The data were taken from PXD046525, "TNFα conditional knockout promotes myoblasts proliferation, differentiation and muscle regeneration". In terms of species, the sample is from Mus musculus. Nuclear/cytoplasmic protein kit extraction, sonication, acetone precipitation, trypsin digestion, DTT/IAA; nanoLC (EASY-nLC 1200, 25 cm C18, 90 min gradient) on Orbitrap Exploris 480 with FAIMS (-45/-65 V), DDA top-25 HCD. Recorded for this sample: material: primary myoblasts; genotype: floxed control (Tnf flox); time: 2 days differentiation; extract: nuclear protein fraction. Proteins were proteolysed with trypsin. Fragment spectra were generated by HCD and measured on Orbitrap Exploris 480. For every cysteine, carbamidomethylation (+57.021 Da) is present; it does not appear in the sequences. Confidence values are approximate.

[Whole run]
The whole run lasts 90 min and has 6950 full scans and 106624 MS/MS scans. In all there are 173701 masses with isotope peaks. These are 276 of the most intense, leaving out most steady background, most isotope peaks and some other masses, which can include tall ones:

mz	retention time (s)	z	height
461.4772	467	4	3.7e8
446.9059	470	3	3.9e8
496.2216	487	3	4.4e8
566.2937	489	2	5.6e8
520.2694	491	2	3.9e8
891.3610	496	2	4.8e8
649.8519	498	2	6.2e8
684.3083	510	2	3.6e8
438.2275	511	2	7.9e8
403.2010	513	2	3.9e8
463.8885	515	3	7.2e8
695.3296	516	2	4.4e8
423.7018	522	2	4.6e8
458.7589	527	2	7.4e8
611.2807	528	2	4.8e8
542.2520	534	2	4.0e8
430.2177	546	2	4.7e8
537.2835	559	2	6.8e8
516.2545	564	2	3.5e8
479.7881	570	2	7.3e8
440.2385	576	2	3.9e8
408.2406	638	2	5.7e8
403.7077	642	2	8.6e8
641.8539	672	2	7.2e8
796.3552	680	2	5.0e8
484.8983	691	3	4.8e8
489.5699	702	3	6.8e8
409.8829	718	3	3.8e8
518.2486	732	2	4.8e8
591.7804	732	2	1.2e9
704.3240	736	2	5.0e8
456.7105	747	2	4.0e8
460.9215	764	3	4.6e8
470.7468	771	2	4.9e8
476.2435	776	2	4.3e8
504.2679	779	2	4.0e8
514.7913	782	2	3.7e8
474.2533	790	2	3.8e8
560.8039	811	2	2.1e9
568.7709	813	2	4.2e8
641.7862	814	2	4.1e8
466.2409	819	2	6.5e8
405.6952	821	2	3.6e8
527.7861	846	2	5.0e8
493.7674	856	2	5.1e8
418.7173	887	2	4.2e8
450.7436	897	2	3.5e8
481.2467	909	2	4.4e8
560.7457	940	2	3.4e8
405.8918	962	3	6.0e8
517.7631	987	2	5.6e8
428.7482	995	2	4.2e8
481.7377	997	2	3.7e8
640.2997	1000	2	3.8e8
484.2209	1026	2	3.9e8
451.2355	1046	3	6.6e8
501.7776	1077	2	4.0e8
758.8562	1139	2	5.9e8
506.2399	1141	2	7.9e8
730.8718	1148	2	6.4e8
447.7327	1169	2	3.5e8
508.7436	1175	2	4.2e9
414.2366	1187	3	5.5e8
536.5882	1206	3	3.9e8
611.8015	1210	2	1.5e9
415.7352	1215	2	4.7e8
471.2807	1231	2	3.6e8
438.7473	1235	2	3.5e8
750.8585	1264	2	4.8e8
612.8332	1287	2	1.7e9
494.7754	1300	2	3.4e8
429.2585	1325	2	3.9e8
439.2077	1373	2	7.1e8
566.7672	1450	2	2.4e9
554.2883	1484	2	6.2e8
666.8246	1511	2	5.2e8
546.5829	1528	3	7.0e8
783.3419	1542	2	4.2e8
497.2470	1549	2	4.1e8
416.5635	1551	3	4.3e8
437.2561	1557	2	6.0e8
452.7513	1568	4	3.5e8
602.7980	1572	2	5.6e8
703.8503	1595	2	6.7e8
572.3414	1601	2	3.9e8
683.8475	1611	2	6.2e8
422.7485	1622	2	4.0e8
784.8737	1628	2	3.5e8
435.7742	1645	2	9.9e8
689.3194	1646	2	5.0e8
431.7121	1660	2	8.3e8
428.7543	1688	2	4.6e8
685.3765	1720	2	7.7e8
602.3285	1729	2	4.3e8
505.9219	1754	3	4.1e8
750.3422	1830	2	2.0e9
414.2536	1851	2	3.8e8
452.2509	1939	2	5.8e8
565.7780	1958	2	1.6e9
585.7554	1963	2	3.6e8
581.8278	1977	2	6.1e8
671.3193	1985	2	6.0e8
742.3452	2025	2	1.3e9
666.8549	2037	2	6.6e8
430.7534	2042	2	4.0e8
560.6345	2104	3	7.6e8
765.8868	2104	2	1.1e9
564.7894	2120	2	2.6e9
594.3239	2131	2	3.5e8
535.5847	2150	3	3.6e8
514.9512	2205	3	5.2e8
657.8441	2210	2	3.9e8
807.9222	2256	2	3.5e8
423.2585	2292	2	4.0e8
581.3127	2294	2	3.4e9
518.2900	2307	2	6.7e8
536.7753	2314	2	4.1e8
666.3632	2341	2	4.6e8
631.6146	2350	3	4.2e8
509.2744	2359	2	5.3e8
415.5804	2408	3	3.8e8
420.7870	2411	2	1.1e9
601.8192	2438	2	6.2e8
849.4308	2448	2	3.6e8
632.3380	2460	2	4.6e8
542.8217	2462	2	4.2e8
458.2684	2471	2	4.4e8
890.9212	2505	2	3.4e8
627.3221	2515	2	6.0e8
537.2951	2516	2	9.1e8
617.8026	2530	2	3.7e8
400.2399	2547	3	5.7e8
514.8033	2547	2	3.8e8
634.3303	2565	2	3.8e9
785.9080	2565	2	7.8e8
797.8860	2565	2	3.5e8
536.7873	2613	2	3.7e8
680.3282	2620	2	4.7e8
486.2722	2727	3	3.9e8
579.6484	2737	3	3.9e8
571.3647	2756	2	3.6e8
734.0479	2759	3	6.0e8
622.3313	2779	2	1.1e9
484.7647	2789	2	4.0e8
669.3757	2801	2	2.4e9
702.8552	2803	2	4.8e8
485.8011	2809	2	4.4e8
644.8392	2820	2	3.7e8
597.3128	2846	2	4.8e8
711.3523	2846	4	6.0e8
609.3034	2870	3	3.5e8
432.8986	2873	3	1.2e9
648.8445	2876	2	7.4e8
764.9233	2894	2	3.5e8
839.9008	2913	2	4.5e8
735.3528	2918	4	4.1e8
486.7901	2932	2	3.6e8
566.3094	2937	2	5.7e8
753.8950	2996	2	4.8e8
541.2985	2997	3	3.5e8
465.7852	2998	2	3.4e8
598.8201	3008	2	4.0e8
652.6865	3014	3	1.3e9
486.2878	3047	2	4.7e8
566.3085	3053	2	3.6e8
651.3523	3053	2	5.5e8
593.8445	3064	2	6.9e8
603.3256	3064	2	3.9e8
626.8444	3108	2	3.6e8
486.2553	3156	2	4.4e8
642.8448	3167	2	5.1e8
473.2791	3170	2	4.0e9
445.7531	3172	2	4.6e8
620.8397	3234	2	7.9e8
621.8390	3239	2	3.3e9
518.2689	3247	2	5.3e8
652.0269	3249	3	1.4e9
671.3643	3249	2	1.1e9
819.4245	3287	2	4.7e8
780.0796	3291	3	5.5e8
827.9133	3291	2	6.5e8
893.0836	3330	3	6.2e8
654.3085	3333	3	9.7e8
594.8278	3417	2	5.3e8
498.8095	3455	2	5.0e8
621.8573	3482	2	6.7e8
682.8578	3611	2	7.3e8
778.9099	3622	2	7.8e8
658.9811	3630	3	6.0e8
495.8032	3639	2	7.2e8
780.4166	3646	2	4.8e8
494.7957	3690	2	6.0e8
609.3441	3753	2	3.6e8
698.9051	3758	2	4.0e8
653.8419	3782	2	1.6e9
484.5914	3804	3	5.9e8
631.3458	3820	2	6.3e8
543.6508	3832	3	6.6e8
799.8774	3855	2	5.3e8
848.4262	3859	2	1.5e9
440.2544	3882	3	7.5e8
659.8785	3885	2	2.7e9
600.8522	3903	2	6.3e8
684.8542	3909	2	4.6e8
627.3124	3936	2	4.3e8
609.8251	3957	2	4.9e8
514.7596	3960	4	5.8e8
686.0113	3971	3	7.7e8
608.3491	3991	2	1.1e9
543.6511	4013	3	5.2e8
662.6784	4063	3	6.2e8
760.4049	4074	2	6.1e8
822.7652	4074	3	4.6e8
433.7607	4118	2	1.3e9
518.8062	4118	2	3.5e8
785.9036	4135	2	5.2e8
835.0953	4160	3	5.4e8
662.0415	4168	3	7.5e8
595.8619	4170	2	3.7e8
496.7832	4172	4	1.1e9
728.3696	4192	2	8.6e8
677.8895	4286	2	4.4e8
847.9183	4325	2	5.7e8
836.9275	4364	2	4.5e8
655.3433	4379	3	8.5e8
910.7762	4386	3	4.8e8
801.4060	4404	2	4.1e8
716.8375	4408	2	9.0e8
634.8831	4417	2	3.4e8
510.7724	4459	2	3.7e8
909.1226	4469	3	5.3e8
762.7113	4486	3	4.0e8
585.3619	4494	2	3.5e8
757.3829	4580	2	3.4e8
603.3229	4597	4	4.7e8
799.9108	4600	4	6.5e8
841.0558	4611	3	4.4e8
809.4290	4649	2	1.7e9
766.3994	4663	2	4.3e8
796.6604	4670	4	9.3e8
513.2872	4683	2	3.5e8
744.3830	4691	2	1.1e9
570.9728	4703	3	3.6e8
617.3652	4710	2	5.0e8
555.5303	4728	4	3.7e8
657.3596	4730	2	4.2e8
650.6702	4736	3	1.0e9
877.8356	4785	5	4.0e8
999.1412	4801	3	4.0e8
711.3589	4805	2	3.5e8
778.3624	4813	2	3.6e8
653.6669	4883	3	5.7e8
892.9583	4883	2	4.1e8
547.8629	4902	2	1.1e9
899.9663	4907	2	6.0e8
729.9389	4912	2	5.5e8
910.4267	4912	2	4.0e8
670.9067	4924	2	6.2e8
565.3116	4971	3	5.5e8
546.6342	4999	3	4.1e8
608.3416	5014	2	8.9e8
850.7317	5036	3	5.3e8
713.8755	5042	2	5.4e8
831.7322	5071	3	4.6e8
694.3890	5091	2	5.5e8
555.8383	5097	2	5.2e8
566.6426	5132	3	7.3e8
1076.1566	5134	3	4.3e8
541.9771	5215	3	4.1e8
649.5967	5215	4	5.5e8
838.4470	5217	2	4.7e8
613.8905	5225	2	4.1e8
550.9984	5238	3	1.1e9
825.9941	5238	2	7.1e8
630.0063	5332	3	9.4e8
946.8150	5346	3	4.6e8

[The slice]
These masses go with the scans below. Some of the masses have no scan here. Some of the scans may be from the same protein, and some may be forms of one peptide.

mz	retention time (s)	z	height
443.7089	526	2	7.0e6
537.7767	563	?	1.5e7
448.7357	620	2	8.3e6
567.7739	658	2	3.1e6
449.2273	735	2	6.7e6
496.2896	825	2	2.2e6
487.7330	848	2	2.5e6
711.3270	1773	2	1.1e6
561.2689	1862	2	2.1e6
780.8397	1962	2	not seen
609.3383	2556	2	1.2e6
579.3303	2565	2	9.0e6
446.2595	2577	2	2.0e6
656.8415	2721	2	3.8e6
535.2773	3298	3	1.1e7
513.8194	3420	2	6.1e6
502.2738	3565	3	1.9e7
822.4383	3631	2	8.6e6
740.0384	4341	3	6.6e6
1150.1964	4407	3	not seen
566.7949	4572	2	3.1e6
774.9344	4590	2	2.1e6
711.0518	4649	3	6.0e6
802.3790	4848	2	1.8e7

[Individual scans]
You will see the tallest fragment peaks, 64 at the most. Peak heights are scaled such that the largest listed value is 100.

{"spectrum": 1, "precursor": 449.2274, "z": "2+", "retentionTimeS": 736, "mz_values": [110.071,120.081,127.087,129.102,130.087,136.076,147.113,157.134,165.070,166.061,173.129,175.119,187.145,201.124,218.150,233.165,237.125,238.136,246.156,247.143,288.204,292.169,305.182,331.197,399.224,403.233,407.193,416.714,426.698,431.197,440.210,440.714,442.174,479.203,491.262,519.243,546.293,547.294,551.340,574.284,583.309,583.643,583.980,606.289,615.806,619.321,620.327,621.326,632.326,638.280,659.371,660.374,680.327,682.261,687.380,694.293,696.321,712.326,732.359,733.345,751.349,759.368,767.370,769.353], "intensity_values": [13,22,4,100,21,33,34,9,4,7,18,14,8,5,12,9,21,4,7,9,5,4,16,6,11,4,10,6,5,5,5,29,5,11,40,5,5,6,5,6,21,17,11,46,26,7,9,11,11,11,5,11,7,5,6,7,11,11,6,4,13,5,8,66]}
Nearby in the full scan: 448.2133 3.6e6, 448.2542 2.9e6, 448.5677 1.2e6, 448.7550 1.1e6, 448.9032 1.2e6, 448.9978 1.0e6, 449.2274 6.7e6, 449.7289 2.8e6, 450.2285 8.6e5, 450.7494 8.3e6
Best hit: KYN[Deamidated]WSAK
Est. probability: 0.99
Alternative assignments: none in contention
Fragment assignments:
129.102 → y1-H2O
130.087 → y1-NH3
136.076 → imm. Y
147.113 → y1
201.124 → y2-NH3
218.150 → y2
292.169 → b2
305.182 → y3
407.193 → b3
440.714 → precursor-NH3^2+
491.262 → y4
606.289 → y5
751.349 → b6
769.353 → y6

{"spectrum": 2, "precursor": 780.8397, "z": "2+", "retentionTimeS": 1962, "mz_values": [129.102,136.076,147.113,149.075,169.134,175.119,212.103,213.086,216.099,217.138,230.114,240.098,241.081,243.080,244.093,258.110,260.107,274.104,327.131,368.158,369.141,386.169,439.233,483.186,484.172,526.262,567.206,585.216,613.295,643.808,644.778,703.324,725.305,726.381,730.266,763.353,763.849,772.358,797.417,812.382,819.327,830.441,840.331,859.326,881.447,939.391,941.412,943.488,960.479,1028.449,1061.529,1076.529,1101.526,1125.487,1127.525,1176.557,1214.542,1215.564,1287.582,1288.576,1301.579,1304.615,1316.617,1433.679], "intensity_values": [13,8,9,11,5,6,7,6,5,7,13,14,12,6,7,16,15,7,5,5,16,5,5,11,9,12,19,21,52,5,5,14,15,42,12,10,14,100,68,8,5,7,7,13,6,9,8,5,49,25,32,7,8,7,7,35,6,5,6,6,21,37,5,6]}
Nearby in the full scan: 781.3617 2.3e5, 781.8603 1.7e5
Best hit: MQSSVSESSFQMGR
Est. probability: 0.90
Alternative assignments: none in contention
Fragment assignments:
175.119 → y1
243.080 → b2-NH3
260.107 → b2
812.382 → y7
819.327 → b8-NH3
941.412 → y8
1028.449 → y9
1127.525 → y10
1214.542 → y11
1301.579 → y12

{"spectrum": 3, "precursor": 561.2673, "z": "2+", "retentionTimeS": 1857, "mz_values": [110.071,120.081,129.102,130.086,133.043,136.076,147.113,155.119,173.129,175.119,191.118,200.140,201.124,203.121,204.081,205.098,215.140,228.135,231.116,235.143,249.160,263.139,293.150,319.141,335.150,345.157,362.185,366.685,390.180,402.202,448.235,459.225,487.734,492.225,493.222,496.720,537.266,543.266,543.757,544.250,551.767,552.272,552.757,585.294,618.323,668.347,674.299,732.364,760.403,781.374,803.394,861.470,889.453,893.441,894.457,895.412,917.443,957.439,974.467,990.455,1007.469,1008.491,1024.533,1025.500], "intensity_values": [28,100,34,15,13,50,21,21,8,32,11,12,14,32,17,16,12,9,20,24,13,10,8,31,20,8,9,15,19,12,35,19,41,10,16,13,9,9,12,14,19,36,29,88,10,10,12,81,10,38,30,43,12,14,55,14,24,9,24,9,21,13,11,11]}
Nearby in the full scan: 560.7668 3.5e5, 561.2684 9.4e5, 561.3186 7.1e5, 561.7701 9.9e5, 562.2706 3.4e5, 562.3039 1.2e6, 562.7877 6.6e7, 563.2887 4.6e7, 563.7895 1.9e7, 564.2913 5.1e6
Best hit: FGNAFHLCR
Est. probability: 0.90
Alternative assignments: none in contention
Fragment assignments:
110.071 → imm. H
120.081 → imm. F
133.043 → imm. C(cam)
175.119 → y1
205.098 → b2
293.150 → y4^2+
319.141 → b3
335.150 → y2
362.185 → a4
366.685 → y5^2+
390.180 → b4
402.202 → y6^2+
448.235 → y3
459.225 → y7^2+
487.734 → y8^2+
552.272 → precursor-H2O^2+
552.757 → precursor-NH3^2+
585.294 → y4
674.299 → b6
732.364 → y5
803.394 → y6
917.443 → y7
957.439 → y8-NH3
974.467 → y8

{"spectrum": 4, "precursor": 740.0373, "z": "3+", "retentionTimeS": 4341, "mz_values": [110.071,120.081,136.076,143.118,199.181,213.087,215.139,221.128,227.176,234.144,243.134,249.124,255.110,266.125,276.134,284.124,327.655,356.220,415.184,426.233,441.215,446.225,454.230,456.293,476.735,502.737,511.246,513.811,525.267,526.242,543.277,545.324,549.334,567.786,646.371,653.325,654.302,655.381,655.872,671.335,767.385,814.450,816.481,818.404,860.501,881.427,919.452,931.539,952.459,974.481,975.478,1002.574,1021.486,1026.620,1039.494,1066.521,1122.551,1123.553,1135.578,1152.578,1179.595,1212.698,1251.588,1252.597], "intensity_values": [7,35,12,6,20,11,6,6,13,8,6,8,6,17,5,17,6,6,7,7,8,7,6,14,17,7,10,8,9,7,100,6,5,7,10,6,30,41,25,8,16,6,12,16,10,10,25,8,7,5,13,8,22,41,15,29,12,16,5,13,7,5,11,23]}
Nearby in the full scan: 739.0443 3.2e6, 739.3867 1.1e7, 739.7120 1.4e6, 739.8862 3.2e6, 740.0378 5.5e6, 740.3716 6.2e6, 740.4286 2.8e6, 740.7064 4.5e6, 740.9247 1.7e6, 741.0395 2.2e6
Best hit: HQPYQLNASLFTFQPPDSK
Est. probability: 0.99
Alternative assignments: none in contention
Fragment assignments:
110.071 → imm. H
120.081 → imm. F
136.076 → imm. Y
213.087 → int. PD
221.128 → int. FT-CO
234.144 → y2
249.124 → int. FT
255.110 → b4-NH3^2+
266.125 → b2
276.134 → int. FQ
327.655 → b5^2+
441.215 → b7^2+
446.225 → y4
476.735 → b8^2+
511.246 → b9-H2O^2+
525.267 → y5-H2O
526.242 → b4
543.277 → y5
567.786 → b10-H2O^2+
653.325 → y6-H2O
654.302 → b5
671.335 → y6
767.385 → b6
818.404 → y7
881.427 → b7
919.452 → y8
952.459 → b8
1021.486 → b9-H2O
1039.494 → b9
1066.521 → y9
1152.578 → b10
1179.595 → y10

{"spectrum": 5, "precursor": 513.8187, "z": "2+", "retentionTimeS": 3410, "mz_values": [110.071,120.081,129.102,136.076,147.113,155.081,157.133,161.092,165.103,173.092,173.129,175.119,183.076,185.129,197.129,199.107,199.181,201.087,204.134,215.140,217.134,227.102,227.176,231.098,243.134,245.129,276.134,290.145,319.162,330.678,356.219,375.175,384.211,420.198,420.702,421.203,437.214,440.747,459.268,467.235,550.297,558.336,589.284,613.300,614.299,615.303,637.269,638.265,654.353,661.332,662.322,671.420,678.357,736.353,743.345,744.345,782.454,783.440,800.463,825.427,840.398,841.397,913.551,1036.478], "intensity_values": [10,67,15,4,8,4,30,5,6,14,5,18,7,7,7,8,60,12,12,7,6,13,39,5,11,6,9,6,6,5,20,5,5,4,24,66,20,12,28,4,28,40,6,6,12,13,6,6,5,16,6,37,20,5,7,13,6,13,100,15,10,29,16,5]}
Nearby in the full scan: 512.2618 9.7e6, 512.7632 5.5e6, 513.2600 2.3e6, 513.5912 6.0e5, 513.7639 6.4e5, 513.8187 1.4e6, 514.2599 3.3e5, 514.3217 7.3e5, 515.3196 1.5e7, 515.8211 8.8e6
Best hit: ILEIVGNIR
Est. probability: 0.99
Alternative assignments: none in contention
Fragment assignments:
175.119 → y1
199.181 → a2
227.176 → b2
356.219 → b3
459.268 → y4
558.336 → y5
671.420 → y6
782.454 → y7-H2O
783.440 → y7-NH3
800.463 → y7
913.551 → y8

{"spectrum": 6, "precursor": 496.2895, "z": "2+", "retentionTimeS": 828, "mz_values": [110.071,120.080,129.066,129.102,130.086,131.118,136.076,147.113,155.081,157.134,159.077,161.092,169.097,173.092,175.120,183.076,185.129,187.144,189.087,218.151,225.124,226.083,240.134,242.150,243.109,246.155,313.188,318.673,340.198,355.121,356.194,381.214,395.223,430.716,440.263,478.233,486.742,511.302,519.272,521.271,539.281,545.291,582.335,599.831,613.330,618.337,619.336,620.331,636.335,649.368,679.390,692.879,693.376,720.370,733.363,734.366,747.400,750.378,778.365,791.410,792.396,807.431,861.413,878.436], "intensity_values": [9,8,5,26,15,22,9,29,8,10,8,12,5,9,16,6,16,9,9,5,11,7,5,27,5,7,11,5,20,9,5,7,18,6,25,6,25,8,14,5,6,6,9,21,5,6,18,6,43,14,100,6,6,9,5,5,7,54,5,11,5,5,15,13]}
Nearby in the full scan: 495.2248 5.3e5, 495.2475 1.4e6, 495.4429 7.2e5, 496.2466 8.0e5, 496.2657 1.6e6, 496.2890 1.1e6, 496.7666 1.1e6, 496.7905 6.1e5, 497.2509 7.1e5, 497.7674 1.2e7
Best hit: IAQPAAPPAR
Est. probability: 0.99
Alternative assignments: none in contention
Fragment assignments:
157.134 → a2
175.120 → y1
185.129 → b2
240.134 → int. PAA
246.155 → y2
313.188 → b3
340.198 → y7^2+
440.263 → y4
511.302 → y5
582.335 → y6
649.368 → b7
679.390 → y7

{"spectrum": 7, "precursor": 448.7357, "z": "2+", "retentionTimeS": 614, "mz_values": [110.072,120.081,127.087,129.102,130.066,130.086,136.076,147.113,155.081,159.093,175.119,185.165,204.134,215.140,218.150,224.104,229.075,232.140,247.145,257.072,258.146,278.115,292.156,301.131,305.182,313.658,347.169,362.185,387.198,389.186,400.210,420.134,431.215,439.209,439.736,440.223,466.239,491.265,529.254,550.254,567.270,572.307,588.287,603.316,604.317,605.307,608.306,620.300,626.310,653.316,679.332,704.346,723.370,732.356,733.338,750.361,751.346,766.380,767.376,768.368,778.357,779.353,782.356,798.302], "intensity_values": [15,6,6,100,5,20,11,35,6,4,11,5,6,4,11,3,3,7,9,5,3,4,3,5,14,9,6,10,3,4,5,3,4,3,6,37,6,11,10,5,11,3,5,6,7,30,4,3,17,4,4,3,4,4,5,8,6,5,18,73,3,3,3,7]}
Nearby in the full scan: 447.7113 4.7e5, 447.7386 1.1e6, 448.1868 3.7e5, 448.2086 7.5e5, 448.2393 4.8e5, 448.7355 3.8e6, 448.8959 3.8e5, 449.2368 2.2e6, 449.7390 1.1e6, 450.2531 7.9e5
Against scan 1, this peptide measures about 0.98 Da lighter. Shared peaks include scan 1's y1, y2, y3 and y4. Moved by the same mass: that scan's b6 to 750.361, y5 to 605.307, y6 to 768.368.
Best hit: KYNWSAK
Est. probability: 0.99
Alternative assignments: none in contention
Fragment assignments:
129.102 → y1-H2O
130.086 → y1-NH3
136.076 → imm. Y
147.113 → y1
159.093 → imm. W
218.150 → y2
278.115 → int. YN
301.131 → int. NW
305.182 → y3
389.186 → b3-NH3
439.736 → precursor-H2O^2+
440.223 → precursor-NH3^2+
491.265 → y4
588.287 → y5-NH3
605.307 → y5
679.332 → b5
732.356 → b6-H2O
733.338 → b6-NH3
750.361 → b6
751.346 → y6-NH3
768.368 → y6

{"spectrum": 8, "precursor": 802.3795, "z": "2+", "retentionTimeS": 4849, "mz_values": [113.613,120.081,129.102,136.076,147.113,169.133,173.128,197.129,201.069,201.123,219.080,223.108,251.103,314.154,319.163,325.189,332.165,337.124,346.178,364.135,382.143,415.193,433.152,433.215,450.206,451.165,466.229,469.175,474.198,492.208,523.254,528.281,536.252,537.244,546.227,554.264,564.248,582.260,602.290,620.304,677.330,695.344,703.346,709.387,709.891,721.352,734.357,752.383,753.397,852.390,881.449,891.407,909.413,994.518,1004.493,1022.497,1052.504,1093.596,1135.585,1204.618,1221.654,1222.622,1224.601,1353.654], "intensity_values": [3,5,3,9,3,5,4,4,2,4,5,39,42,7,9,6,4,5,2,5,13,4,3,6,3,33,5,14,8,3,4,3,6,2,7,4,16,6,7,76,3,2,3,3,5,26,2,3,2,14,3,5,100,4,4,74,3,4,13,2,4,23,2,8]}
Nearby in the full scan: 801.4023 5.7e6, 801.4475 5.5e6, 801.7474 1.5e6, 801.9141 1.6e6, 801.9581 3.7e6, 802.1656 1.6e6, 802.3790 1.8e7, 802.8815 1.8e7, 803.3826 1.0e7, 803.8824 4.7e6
Best hit: SYMSILGMTPGFGDK
Est. probability: 0.99
Alternative assignments: none in contention
Fragment assignments:
120.081 → imm. F
129.102 → y1-H2O
136.076 → imm. Y
147.113 → y1
173.128 → int. SI-CO
201.069 → int. MS-H2O
201.123 → int. SI
219.080 → int. MS
223.108 → a2
251.103 → b2
314.154 → int. MSI-H2O
319.163 → y3
332.165 → int. MSI
364.135 → b3-H2O
382.143 → b3
451.165 → b4-H2O
466.229 → y4
469.175 → b4
474.198 → int. PGFGD
523.254 → y5
554.264 → a5
564.248 → b5-H2O
582.260 → b5
602.290 → y6-H2O
620.304 → y6
677.330 → y13^2+
695.344 → b6
703.346 → y7-H2O
721.352 → y7
734.357 → b7-H2O
852.390 → y8
891.407 → y9-H2O
909.413 → y9
1004.493 → y10-H2O
1022.497 → y10
1135.585 → y11
1222.622 → y12
1353.654 → y13

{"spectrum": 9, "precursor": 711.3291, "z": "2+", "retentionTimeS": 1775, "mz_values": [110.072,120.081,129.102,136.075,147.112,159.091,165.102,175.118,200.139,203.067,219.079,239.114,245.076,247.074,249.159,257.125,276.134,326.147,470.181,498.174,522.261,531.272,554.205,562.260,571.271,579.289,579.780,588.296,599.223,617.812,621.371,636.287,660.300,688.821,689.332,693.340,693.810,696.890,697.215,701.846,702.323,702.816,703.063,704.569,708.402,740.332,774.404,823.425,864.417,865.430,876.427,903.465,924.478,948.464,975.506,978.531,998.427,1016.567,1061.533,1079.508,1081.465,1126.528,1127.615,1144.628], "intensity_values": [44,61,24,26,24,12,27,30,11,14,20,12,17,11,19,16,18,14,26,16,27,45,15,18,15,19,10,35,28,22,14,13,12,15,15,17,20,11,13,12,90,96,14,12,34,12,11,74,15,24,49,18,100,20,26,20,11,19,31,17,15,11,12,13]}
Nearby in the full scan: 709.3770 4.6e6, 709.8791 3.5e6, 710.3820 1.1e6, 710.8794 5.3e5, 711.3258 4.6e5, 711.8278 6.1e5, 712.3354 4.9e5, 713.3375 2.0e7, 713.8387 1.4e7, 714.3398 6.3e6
Best hit: DMNHTN[Deamidated]SYGIIR
Est. probability: 0.99
Alternative assignments: none in contention
Fragment assignments:
110.072 → imm. H
136.075 → imm. Y
175.118 → y1
203.067 → int. N[Deamidated]S
219.079 → a2
239.114 → int. HT
247.074 → b2
470.181 → a4
498.174 → b4
522.261 → y9-H2O^2+
531.272 → y9^2+
579.289 → y10-H2O^2+
579.780 → y10-NH3^2+
588.296 → y10^2+
599.223 → b5
621.371 → y5
697.215 → b6-NH3
702.323 → precursor-H2O^2+
702.816 → precursor-NH3^2+
708.402 → y6
823.425 → y7
924.478 → y8
1061.533 → y9

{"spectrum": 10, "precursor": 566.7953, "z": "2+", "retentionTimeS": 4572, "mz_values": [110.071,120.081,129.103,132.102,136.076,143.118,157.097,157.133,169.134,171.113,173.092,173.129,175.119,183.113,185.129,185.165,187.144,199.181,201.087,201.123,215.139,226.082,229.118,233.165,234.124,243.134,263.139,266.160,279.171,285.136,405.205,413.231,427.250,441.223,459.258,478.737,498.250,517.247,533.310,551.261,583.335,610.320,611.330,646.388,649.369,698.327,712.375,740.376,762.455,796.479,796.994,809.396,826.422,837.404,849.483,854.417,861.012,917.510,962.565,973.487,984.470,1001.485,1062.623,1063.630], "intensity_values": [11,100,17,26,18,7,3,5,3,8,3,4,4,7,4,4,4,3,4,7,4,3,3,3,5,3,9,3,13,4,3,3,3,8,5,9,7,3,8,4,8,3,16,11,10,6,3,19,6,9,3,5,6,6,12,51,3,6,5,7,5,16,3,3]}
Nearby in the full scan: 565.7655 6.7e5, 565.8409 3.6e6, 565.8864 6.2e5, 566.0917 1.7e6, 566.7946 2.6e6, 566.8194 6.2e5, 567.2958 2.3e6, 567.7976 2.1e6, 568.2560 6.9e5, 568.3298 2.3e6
Best hit: GVFHGIENFI
Est. probability: 0.99
Alternative assignments: none in contention
Fragment assignments:
110.071 → imm. H
120.081 → imm. F
129.103 → a2
132.102 → y1
143.118 → int. GI-CO
157.097 → b2
171.113 → int. GI
215.139 → int. IE-CO
243.134 → int. IE
279.171 → y2
285.136 → int. FH
413.231 → a4
441.223 → b4
498.250 → b5
583.335 → a6
611.330 → b6
712.375 → a7
740.376 → b7
826.422 → a8
854.417 → b8
973.487 → a9
1001.485 → b9

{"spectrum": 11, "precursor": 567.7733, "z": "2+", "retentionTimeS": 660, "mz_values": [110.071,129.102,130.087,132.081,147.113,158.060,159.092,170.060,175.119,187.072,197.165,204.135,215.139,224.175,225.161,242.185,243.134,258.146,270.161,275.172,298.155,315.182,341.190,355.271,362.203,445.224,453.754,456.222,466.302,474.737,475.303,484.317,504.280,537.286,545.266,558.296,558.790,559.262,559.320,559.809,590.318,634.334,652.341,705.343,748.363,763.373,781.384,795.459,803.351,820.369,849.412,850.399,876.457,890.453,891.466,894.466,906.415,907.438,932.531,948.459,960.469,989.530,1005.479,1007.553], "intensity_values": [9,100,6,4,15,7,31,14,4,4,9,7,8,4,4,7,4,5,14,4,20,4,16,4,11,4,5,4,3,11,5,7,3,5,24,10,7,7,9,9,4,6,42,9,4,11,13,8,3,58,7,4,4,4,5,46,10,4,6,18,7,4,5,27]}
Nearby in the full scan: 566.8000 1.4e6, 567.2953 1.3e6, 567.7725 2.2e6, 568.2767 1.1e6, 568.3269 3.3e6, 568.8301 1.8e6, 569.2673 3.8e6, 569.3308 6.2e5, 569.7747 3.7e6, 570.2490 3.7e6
Best hit: WKDDDISQK
Est. probability: 0.99
Alternative assignments: none in contention
Fragment assignments:
129.102 → y1-H2O
130.087 → y1-NH3
147.113 → y1
159.092 → imm. W
258.146 → y2-NH3
275.172 → y2
298.155 → b2-NH3
315.182 → b2
362.203 → y3
474.737 → y8^2+
559.262 → precursor-NH3^2+
590.318 → y5
705.343 → y6
820.369 → y7
948.459 → y8
Apparently also in the isolation window: KLLEPVDHGK/2 at m/z 568.33, with y2 204.135, b2 242.185, b3 355.271, y4 456.222, y6 652.341, y7 781.384, b7 795.459, y8 894.466, y9 1007.553

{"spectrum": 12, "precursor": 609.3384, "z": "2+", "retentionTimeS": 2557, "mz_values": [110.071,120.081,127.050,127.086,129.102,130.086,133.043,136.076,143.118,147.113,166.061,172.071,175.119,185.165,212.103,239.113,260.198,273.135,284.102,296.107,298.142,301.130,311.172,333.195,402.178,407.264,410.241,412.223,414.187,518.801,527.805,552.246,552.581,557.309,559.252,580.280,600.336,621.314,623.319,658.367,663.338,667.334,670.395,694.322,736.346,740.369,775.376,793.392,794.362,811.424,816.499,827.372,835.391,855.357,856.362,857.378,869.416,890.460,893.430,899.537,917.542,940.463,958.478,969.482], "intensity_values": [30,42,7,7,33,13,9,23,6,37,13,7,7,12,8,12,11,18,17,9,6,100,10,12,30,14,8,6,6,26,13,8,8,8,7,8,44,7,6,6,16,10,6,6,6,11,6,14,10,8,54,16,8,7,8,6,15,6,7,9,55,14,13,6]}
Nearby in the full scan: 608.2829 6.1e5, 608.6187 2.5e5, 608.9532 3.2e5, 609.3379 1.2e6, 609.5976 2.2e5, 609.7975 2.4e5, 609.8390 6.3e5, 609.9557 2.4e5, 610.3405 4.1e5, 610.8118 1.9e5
Best hit: YHTPNVVFIK
Est. probability: 0.99
Alternative assignments: none in contention
Fragment assignments:
110.071 → imm. H
120.081 → imm. F
129.102 → y1-H2O
130.086 → y1-NH3
136.076 → imm. Y
147.113 → y1
212.103 → int. PN
239.113 → int. HT
260.198 → y2
273.135 → a2
301.130 → b2
311.172 → int. PNV
402.178 → b3
407.264 → y3
410.241 → int. PNVV
518.801 → y9-H2O^2+
527.805 → y9^2+
557.309 → int. PNVVF
600.336 → precursor-H2O^2+
670.395 → int. PNVVFI
793.392 → b7-H2O
816.499 → y7
899.537 → y8-H2O
917.542 → y8
940.463 → b8-H2O
958.478 → b8

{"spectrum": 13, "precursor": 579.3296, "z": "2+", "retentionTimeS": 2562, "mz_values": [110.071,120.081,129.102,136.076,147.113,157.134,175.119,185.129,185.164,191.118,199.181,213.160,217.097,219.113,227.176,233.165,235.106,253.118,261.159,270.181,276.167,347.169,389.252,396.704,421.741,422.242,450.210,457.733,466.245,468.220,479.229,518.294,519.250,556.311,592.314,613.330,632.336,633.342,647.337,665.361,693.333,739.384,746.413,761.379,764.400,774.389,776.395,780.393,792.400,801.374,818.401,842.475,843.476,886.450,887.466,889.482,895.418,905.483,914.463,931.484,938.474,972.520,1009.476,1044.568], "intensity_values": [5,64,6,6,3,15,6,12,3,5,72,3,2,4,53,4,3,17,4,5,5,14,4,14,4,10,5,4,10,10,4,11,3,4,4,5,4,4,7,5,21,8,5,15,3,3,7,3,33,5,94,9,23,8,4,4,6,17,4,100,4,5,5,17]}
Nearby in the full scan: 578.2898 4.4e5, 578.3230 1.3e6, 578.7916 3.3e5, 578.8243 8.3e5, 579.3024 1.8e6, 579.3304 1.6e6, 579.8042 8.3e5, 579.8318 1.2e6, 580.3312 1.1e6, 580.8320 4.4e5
Best hit: ILIGNEELTR
Est. probability: 0.99
Alternative assignments: none in contention
Fragment assignments:
175.119 → y1
199.181 → a2
227.176 → b2
276.167 → y2
389.252 → y3
457.733 → y8-NH3^2+
466.245 → y8^2+
518.294 → y4
647.337 → y5
761.379 → y6
801.374 → y7-NH3
818.401 → y7
914.463 → y8-NH3
931.484 → y8
1044.568 → y9

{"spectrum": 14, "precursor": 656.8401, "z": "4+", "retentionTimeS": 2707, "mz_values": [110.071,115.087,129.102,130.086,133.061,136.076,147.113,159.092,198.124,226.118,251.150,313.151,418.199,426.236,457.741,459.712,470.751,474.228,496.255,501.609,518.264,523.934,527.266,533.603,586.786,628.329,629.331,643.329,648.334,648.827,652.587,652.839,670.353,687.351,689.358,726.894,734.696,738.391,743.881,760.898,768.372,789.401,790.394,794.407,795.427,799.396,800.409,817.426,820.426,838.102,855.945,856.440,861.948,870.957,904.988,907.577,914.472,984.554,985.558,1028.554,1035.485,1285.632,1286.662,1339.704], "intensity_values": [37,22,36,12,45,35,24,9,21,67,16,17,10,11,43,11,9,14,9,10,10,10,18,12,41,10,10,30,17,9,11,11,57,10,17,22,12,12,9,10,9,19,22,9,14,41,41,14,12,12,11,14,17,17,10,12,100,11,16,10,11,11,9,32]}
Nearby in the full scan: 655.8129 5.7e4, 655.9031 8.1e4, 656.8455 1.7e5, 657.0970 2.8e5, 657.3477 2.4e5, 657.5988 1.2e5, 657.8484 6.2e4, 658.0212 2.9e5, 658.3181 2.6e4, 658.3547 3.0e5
Best hit: PQWGTHQTVHLPSQLPQHEYLK
Est. probability: 0.99
Alternative assignments: none in contention
Fragment assignments:
110.071 → imm. H
129.102 → y1-H2O
130.086 → y1-NH3
136.076 → imm. Y
147.113 → y1
159.092 → imm. W
198.124 → a2
226.118 → b2
251.150 → int. HL
313.151 → int. PSQ
418.199 → b7^2+
426.236 → int. LPSQ
457.741 → y7^2+
459.712 → b8-H2O^2+
518.264 → b9^2+
586.786 → b10^2+
643.329 → b11^2+
652.587 → precursor-NH3^4+
652.839 → precursor-NH3^4+ 13C
670.353 → y11^2+
689.358 → y5
726.894 → y12^2+
734.696 → b19^3+
738.391 → y19^3+
768.372 → int. PQHEYL
790.394 → b14-H2O^2+
795.427 → y13^2+
799.396 → b14^2+
800.409 → y20^3+
817.426 → y6
855.945 → b15^2+
856.440 → b15^2+ 13C
914.472 → y7
1035.485 → b9
1285.632 → b11
1339.704 → y11

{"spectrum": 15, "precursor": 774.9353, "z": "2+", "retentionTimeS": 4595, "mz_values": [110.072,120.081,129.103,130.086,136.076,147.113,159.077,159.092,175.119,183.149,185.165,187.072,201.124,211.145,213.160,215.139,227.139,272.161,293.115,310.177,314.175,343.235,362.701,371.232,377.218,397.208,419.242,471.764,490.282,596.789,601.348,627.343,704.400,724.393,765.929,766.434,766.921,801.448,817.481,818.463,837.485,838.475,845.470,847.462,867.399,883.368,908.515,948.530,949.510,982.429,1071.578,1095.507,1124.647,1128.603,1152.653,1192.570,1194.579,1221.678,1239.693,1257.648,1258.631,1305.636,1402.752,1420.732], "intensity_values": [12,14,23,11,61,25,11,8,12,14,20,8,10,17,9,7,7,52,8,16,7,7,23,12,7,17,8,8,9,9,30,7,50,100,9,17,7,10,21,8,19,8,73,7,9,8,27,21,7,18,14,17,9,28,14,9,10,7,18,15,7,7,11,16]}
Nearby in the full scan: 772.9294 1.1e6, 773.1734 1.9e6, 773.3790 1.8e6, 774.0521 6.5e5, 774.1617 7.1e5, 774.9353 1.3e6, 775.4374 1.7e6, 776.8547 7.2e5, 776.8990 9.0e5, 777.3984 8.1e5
Best hit: RFSPIPFPPLSYK
Est. probability: 0.99
Alternative assignments: none in contention
Fragment assignments:
120.081 → imm. F
129.103 → y1-H2O
130.086 → y1-NH3
136.076 → imm. Y
147.113 → y1
310.177 → y2
397.208 → y3
471.764 → b8^2+
601.348 → b5
704.400 → y6
765.929 → precursor-H2O^2+
766.434 → precursor-H2O^2+ 13C
845.470 → b7
948.530 → y8
1152.653 → b10
1221.678 → b11-H2O
1239.693 → b11
1402.752 → b12

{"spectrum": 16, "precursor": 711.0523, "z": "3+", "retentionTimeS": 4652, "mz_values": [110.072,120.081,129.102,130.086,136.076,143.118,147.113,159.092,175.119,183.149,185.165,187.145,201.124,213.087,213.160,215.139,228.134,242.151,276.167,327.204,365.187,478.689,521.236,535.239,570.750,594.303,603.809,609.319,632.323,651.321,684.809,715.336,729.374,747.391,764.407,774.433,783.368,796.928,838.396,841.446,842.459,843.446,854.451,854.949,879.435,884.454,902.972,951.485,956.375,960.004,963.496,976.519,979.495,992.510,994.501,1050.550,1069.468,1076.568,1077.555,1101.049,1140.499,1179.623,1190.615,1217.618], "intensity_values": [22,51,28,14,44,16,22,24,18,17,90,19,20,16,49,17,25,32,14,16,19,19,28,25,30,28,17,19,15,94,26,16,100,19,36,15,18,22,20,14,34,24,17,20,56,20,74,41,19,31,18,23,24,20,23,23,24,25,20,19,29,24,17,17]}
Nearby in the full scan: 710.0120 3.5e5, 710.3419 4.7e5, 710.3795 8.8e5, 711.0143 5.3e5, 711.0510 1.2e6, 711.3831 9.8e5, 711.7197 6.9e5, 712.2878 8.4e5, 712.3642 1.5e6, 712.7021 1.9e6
Best hit: VINPDVGSGLSHLLPPAMSAR
Est. probability: 0.99
Alternative assignments: none in contention
Fragment assignments:
110.072 → imm. H
175.119 → y1
185.165 → a2
213.160 → b2
327.204 → b3
365.187 → y7^2+
632.323 → y6
729.374 → y7
747.391 → y15^2+
764.407 → b8-H2O
796.928 → y16^2+
842.459 → y8
854.451 → y17^2+
854.949 → y17^2+ 13C
902.972 → y18^2+
951.485 → y19-NH3^2+
960.004 → y19^2+
1179.623 → y11

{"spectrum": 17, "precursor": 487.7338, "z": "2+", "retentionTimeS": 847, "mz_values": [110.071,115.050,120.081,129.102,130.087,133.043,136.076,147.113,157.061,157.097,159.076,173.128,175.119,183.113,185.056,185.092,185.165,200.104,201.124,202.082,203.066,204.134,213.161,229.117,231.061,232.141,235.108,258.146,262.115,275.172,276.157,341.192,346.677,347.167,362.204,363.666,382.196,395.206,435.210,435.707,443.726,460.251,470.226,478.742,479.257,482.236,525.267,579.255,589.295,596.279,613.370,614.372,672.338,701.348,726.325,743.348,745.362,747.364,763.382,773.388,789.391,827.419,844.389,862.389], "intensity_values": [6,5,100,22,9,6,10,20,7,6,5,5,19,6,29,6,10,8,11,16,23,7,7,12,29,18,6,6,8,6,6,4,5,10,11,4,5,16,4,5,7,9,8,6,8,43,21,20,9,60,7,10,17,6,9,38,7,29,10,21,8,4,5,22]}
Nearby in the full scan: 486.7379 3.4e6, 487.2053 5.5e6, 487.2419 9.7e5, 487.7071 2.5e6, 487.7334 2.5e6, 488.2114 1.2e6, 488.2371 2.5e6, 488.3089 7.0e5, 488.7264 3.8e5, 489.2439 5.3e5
Best hit: SNTFYSAGK
Est. probability: 0.99
Alternative assignments: none in contention
Fragment assignments:
120.081 → imm. F
129.102 → y1-H2O
130.087 → y1-NH3
136.076 → imm. Y
147.113 → y1
185.056 → b2-NH3
202.082 → b2
204.134 → y2
258.146 → y3-NH3
275.172 → y3
362.204 → y4
435.210 → y8-H2O^2+
435.707 → y8-NH3^2+
525.267 → y5
672.338 → y6
773.388 → y7
Apparently also in the isolation window: DDFNSGYR/2 at m/z 487.21, with y1 175.119, b2 231.061, y3 395.206, y4 482.236, y5 596.279, y6 743.348

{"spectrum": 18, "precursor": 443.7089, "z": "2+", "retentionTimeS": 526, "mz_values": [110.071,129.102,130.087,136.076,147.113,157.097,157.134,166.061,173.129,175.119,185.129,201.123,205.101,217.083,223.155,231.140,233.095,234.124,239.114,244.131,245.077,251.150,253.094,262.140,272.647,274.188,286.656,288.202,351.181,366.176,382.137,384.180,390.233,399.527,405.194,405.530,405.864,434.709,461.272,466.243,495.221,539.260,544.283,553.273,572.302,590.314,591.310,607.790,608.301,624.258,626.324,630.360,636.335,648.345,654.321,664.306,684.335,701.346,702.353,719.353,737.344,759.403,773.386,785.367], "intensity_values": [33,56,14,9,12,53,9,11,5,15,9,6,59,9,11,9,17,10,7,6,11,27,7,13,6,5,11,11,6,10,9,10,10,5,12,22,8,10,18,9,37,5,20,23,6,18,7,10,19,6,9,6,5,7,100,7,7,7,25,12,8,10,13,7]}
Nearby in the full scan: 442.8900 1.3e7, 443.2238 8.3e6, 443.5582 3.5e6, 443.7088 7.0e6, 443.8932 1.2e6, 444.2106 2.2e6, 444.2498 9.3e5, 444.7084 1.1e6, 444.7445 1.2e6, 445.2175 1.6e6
Best hit: TMTSYQR
Est. probability: 0.99
Alternative assignments: none in contention
Fragment assignments:
136.076 → imm. Y
175.119 → y1
205.101 → a2
233.095 → b2
384.180 → y6-H2O^2+
434.709 → precursor-H2O^2+
466.243 → y3
553.273 → y4
654.321 → y5
785.367 → y6
Apparently also in the isolation window: LHDELEEAKDK/3 at m/z 442.89, with y1 147.113, b2 251.150, y2 262.140, b3 366.176, y3 390.233, y4 461.272, b4 495.221, y5 590.314, b5 608.301, y6 719.353, b6 737.344

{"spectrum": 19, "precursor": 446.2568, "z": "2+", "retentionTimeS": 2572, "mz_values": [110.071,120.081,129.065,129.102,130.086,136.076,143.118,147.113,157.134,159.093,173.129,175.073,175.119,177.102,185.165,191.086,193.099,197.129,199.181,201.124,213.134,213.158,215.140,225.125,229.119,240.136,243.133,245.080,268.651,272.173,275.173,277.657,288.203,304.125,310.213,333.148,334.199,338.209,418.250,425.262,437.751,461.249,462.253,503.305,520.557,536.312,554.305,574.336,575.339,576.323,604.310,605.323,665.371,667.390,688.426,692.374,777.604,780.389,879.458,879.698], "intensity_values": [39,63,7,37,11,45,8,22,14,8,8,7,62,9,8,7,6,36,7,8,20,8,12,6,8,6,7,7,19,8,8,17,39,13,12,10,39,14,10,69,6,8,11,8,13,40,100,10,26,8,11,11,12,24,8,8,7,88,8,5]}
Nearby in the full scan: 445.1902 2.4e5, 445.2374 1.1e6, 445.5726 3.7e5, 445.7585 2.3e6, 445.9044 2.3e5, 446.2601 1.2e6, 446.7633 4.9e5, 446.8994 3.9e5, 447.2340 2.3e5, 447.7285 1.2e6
Best hit: [Gln->pyro-Glu]-QLIEHLR
Est. probability: 0.99
Alternative assignments: none in contention
Fragment assignments:
110.071 → imm. H
175.119 → y1
197.129 → a2
215.140 → int. IE-CO
225.125 → b2
243.133 → int. IE
268.651 → y4-H2O^2+
277.657 → y4^2+
288.203 → y2
310.213 → a3
334.199 → y5^2+
338.209 → b3
425.262 → y3
554.305 → y4
604.310 → b5
667.390 → y5

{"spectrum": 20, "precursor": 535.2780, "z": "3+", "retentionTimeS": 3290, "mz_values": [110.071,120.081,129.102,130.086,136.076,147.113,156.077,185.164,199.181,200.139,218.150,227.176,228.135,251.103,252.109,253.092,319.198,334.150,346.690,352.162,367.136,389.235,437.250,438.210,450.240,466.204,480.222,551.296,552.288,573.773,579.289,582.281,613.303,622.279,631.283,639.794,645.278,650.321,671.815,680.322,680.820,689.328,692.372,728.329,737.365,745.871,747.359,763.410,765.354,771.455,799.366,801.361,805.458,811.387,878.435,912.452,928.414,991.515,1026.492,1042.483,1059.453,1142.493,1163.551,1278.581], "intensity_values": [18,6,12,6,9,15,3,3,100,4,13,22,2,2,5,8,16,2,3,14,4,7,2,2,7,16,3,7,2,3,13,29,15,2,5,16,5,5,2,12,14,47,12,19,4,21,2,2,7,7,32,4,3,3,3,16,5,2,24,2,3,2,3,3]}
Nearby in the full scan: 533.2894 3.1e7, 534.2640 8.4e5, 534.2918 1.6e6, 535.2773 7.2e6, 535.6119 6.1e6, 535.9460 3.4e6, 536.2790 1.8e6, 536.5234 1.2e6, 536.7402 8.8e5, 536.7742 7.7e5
Best hit: LIVDHNIADYMTAK
Est. probability: 0.99
Alternative assignments: none in contention
Fragment assignments:
110.071 → imm. H
129.102 → y1-H2O
130.086 → y1-NH3
136.076 → imm. Y
147.113 → y1
199.181 → a2
200.139 → y2-H2O
218.150 → y2
227.176 → b2
228.135 → int. NI
252.109 → int. HN
253.092 → int. DH
319.198 → y3
346.690 → b6^2+
352.162 → int. VDH
367.136 → int. DHN
450.240 → y4
466.204 → int. VDHN
480.222 → int. DHNI
582.281 → y10^2+
613.303 → y5
631.283 → y11-NH3^2+
639.794 → y11^2+
680.322 → y12-H2O^2+
680.820 → y12-NH3^2+
689.328 → y12^2+
692.372 → b6
728.329 → y6
745.871 → y13^2+
799.366 → y7
805.458 → b7
912.452 → y8
991.515 → b9
1026.492 → y9
1163.551 → y10
1278.581 → y11

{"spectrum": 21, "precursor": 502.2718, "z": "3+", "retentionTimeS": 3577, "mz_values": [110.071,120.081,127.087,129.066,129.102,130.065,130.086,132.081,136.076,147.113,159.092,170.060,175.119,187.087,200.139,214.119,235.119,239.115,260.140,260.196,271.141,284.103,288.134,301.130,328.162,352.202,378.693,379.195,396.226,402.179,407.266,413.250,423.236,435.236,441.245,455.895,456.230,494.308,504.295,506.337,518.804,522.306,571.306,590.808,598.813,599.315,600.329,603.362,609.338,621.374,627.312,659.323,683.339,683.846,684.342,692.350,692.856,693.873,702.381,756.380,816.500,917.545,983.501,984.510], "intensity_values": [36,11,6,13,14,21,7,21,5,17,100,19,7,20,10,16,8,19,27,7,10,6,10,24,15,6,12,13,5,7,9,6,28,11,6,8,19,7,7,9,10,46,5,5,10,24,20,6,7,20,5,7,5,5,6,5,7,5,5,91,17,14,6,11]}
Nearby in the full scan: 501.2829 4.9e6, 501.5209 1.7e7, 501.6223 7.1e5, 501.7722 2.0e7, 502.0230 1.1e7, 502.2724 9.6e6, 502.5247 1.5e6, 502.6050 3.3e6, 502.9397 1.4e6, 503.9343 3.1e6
Compared with scan 12, this peptide measures about 287.13 Da heavier. Recurring here: that scan's y1, y2, y3, y7 and y8.
Best hit: TWYHTPNVVFIK
Est. probability: 0.99
Alternative assignments: none in contention
Fragment assignments:
110.071 → imm. H
120.081 → imm. F
129.102 → y1-H2O
130.086 → y1-NH3
136.076 → imm. Y
147.113 → y1
159.092 → imm. W
260.140 → a2
260.196 → y2
288.134 → b2
402.179 → int. YHT
407.266 → y3
506.337 → y4
518.804 → y9-H2O^2+
600.329 → y10-H2O^2+
609.338 → y10^2+
693.873 → y11-NH3^2+
702.381 → y11^2+
816.500 → y7
917.545 → y8

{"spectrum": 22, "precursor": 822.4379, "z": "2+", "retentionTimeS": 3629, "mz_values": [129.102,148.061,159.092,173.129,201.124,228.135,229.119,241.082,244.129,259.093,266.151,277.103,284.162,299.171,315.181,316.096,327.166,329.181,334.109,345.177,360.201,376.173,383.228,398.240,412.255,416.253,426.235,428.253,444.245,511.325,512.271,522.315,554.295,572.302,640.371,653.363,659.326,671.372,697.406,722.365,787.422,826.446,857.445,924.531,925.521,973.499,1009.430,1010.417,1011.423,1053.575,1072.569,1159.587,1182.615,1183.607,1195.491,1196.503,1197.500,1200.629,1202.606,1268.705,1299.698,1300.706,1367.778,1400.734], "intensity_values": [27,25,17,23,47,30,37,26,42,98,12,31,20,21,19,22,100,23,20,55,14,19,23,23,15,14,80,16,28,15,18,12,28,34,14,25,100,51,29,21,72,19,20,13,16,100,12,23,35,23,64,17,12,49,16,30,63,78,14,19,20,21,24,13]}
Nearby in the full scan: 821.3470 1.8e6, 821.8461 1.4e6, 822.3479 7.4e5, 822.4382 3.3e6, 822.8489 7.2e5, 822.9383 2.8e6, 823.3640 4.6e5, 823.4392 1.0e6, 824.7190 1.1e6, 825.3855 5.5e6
Best hit: SGVTVQVWKPSVVEE
Est. probability: 0.99
Alternative assignments: none in contention
Fragment assignments:
148.061 → y1
159.092 → imm. W
173.129 → int. VT-CO
201.124 → int. VT
228.135 → int. VQ
229.119 → int. VE
244.129 → b3
259.093 → y2-H2O
266.151 → int. PSV-H2O
277.103 → y2
284.162 → int. PSV
315.181 → int. WK
327.166 → b4-H2O
329.181 → int. TVQ
345.177 → b4
376.173 → y3
383.228 → int. PSVV
412.255 → int. KPSV
416.253 → a5
426.235 → b5-H2O
428.253 → int. VTVQ
444.245 → b5
512.271 → int. PSVVE
554.295 → b6-H2O
572.302 → b6
653.363 → b7-H2O
659.326 → y6
671.372 → b7
787.422 → y7
857.445 → b8
973.499 → y8
1072.569 → y9
1182.615 → y10-H2O
1183.607 → y10-NH3
1200.629 → y10
1268.705 → b12
1299.698 → y11
1300.706 → y11 13C
1367.778 → b13
1400.734 → y12

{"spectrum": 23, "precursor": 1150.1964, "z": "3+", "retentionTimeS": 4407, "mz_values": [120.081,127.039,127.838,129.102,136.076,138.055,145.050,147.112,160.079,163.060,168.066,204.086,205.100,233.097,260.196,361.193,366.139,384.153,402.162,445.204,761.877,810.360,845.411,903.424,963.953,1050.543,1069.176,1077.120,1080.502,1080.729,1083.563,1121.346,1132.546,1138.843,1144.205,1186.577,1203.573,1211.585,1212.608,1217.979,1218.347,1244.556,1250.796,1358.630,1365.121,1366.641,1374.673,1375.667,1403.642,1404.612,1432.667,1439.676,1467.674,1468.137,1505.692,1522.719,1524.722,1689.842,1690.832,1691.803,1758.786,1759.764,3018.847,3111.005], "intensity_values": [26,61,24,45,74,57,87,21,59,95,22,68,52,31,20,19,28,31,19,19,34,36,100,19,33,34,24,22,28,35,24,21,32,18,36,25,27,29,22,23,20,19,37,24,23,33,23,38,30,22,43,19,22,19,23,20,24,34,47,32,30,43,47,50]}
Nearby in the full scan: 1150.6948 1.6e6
Best hit: no confident match

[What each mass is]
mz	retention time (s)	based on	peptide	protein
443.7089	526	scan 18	TMTSYQR	Synpo2
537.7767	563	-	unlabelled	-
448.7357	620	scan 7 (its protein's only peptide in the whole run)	KYNWSAK	Rpl37 (rests on one peptide)
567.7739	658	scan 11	WKDDDISQK	Hccs
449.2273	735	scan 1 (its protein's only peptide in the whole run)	KYN[Deamidated]WSAK	Rpl37 (rests on one peptide)
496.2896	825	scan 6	IAQPAAPPAR	Synpo2
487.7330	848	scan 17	SNTFYSAGK	Thoc1
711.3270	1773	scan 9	DMNHTN[Deamidated]SYGIIR	Prpf8
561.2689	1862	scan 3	FGNAFHLCR	Prpf8
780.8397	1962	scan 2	MQSSVSESSFQMGR	Synpo2
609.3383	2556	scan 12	YHTPNVVFIK	Prpf8
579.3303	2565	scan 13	ILIGNEELTR	Thoc1
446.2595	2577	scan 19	[Gln->pyro-Glu]-QLIEHLR	Ccdc22
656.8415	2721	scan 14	PQWGTHQTVHLPSQLPQHEYLK	Prpf8
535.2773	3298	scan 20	LIVDHNIADYMTAK	Prpf8
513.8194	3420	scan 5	ILEIVGNIR	Ccdc22
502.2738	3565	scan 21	TWYHTPNVVFIK	Prpf8
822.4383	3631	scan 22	SGVTVQVWKPSVVEE	Synpo2
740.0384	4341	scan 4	HQPYQLNASLFTFQPPDSK	Synpo2
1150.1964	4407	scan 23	unlabelled	-
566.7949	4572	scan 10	GVFHGIENFI	Glud1
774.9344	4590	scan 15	RFSPIPFPPLSYK	Prpf8
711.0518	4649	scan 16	VINPDVGSGLSHLLPPAMSAR	Ccdc22
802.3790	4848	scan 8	SYMSILGMTPGFGDK	Glud1

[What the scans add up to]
- Scans 2, 4, 6, 18 and 22: 5 peptides of Synaptopodin-2 (Synpo2, Q91YE8). These scans cover residues 525-531, 538-551, 801-810, 960-978 and 1073-1087 of its 1087 residues.
- Scans 3, 9, 12, 14, 15, 20 and 21: 7 peptides of Pre-mRNA-processing-splicing factor 8 (Prpf8, Q99PV0). These scans cover residues 330-341, 540-548, 821-833, 999-1012, 1021-1032 and 2149-2170 of its 2335 residues.
- Scans 5, 16 and 19: 3 peptides of Coiled-coil domain-containing protein 22 (Ccdc22, Q9JIG7). These scans cover residues 44-64, 251-257 and 497-505 of its 627 residues.
- Scans 8 and 10: 2 peptides of Glutamate dehydrogenase 1, mitochondrial (Glud1, P26443). These scans cover residues 275-284 and 288-302 of its 558 residues.
- Scans 13 and 17: 2 peptides of THO complex subunit 1 (Thoc1, Q8R3N6). These scans cover residues 125-133 and 431-440 of its 657 residues.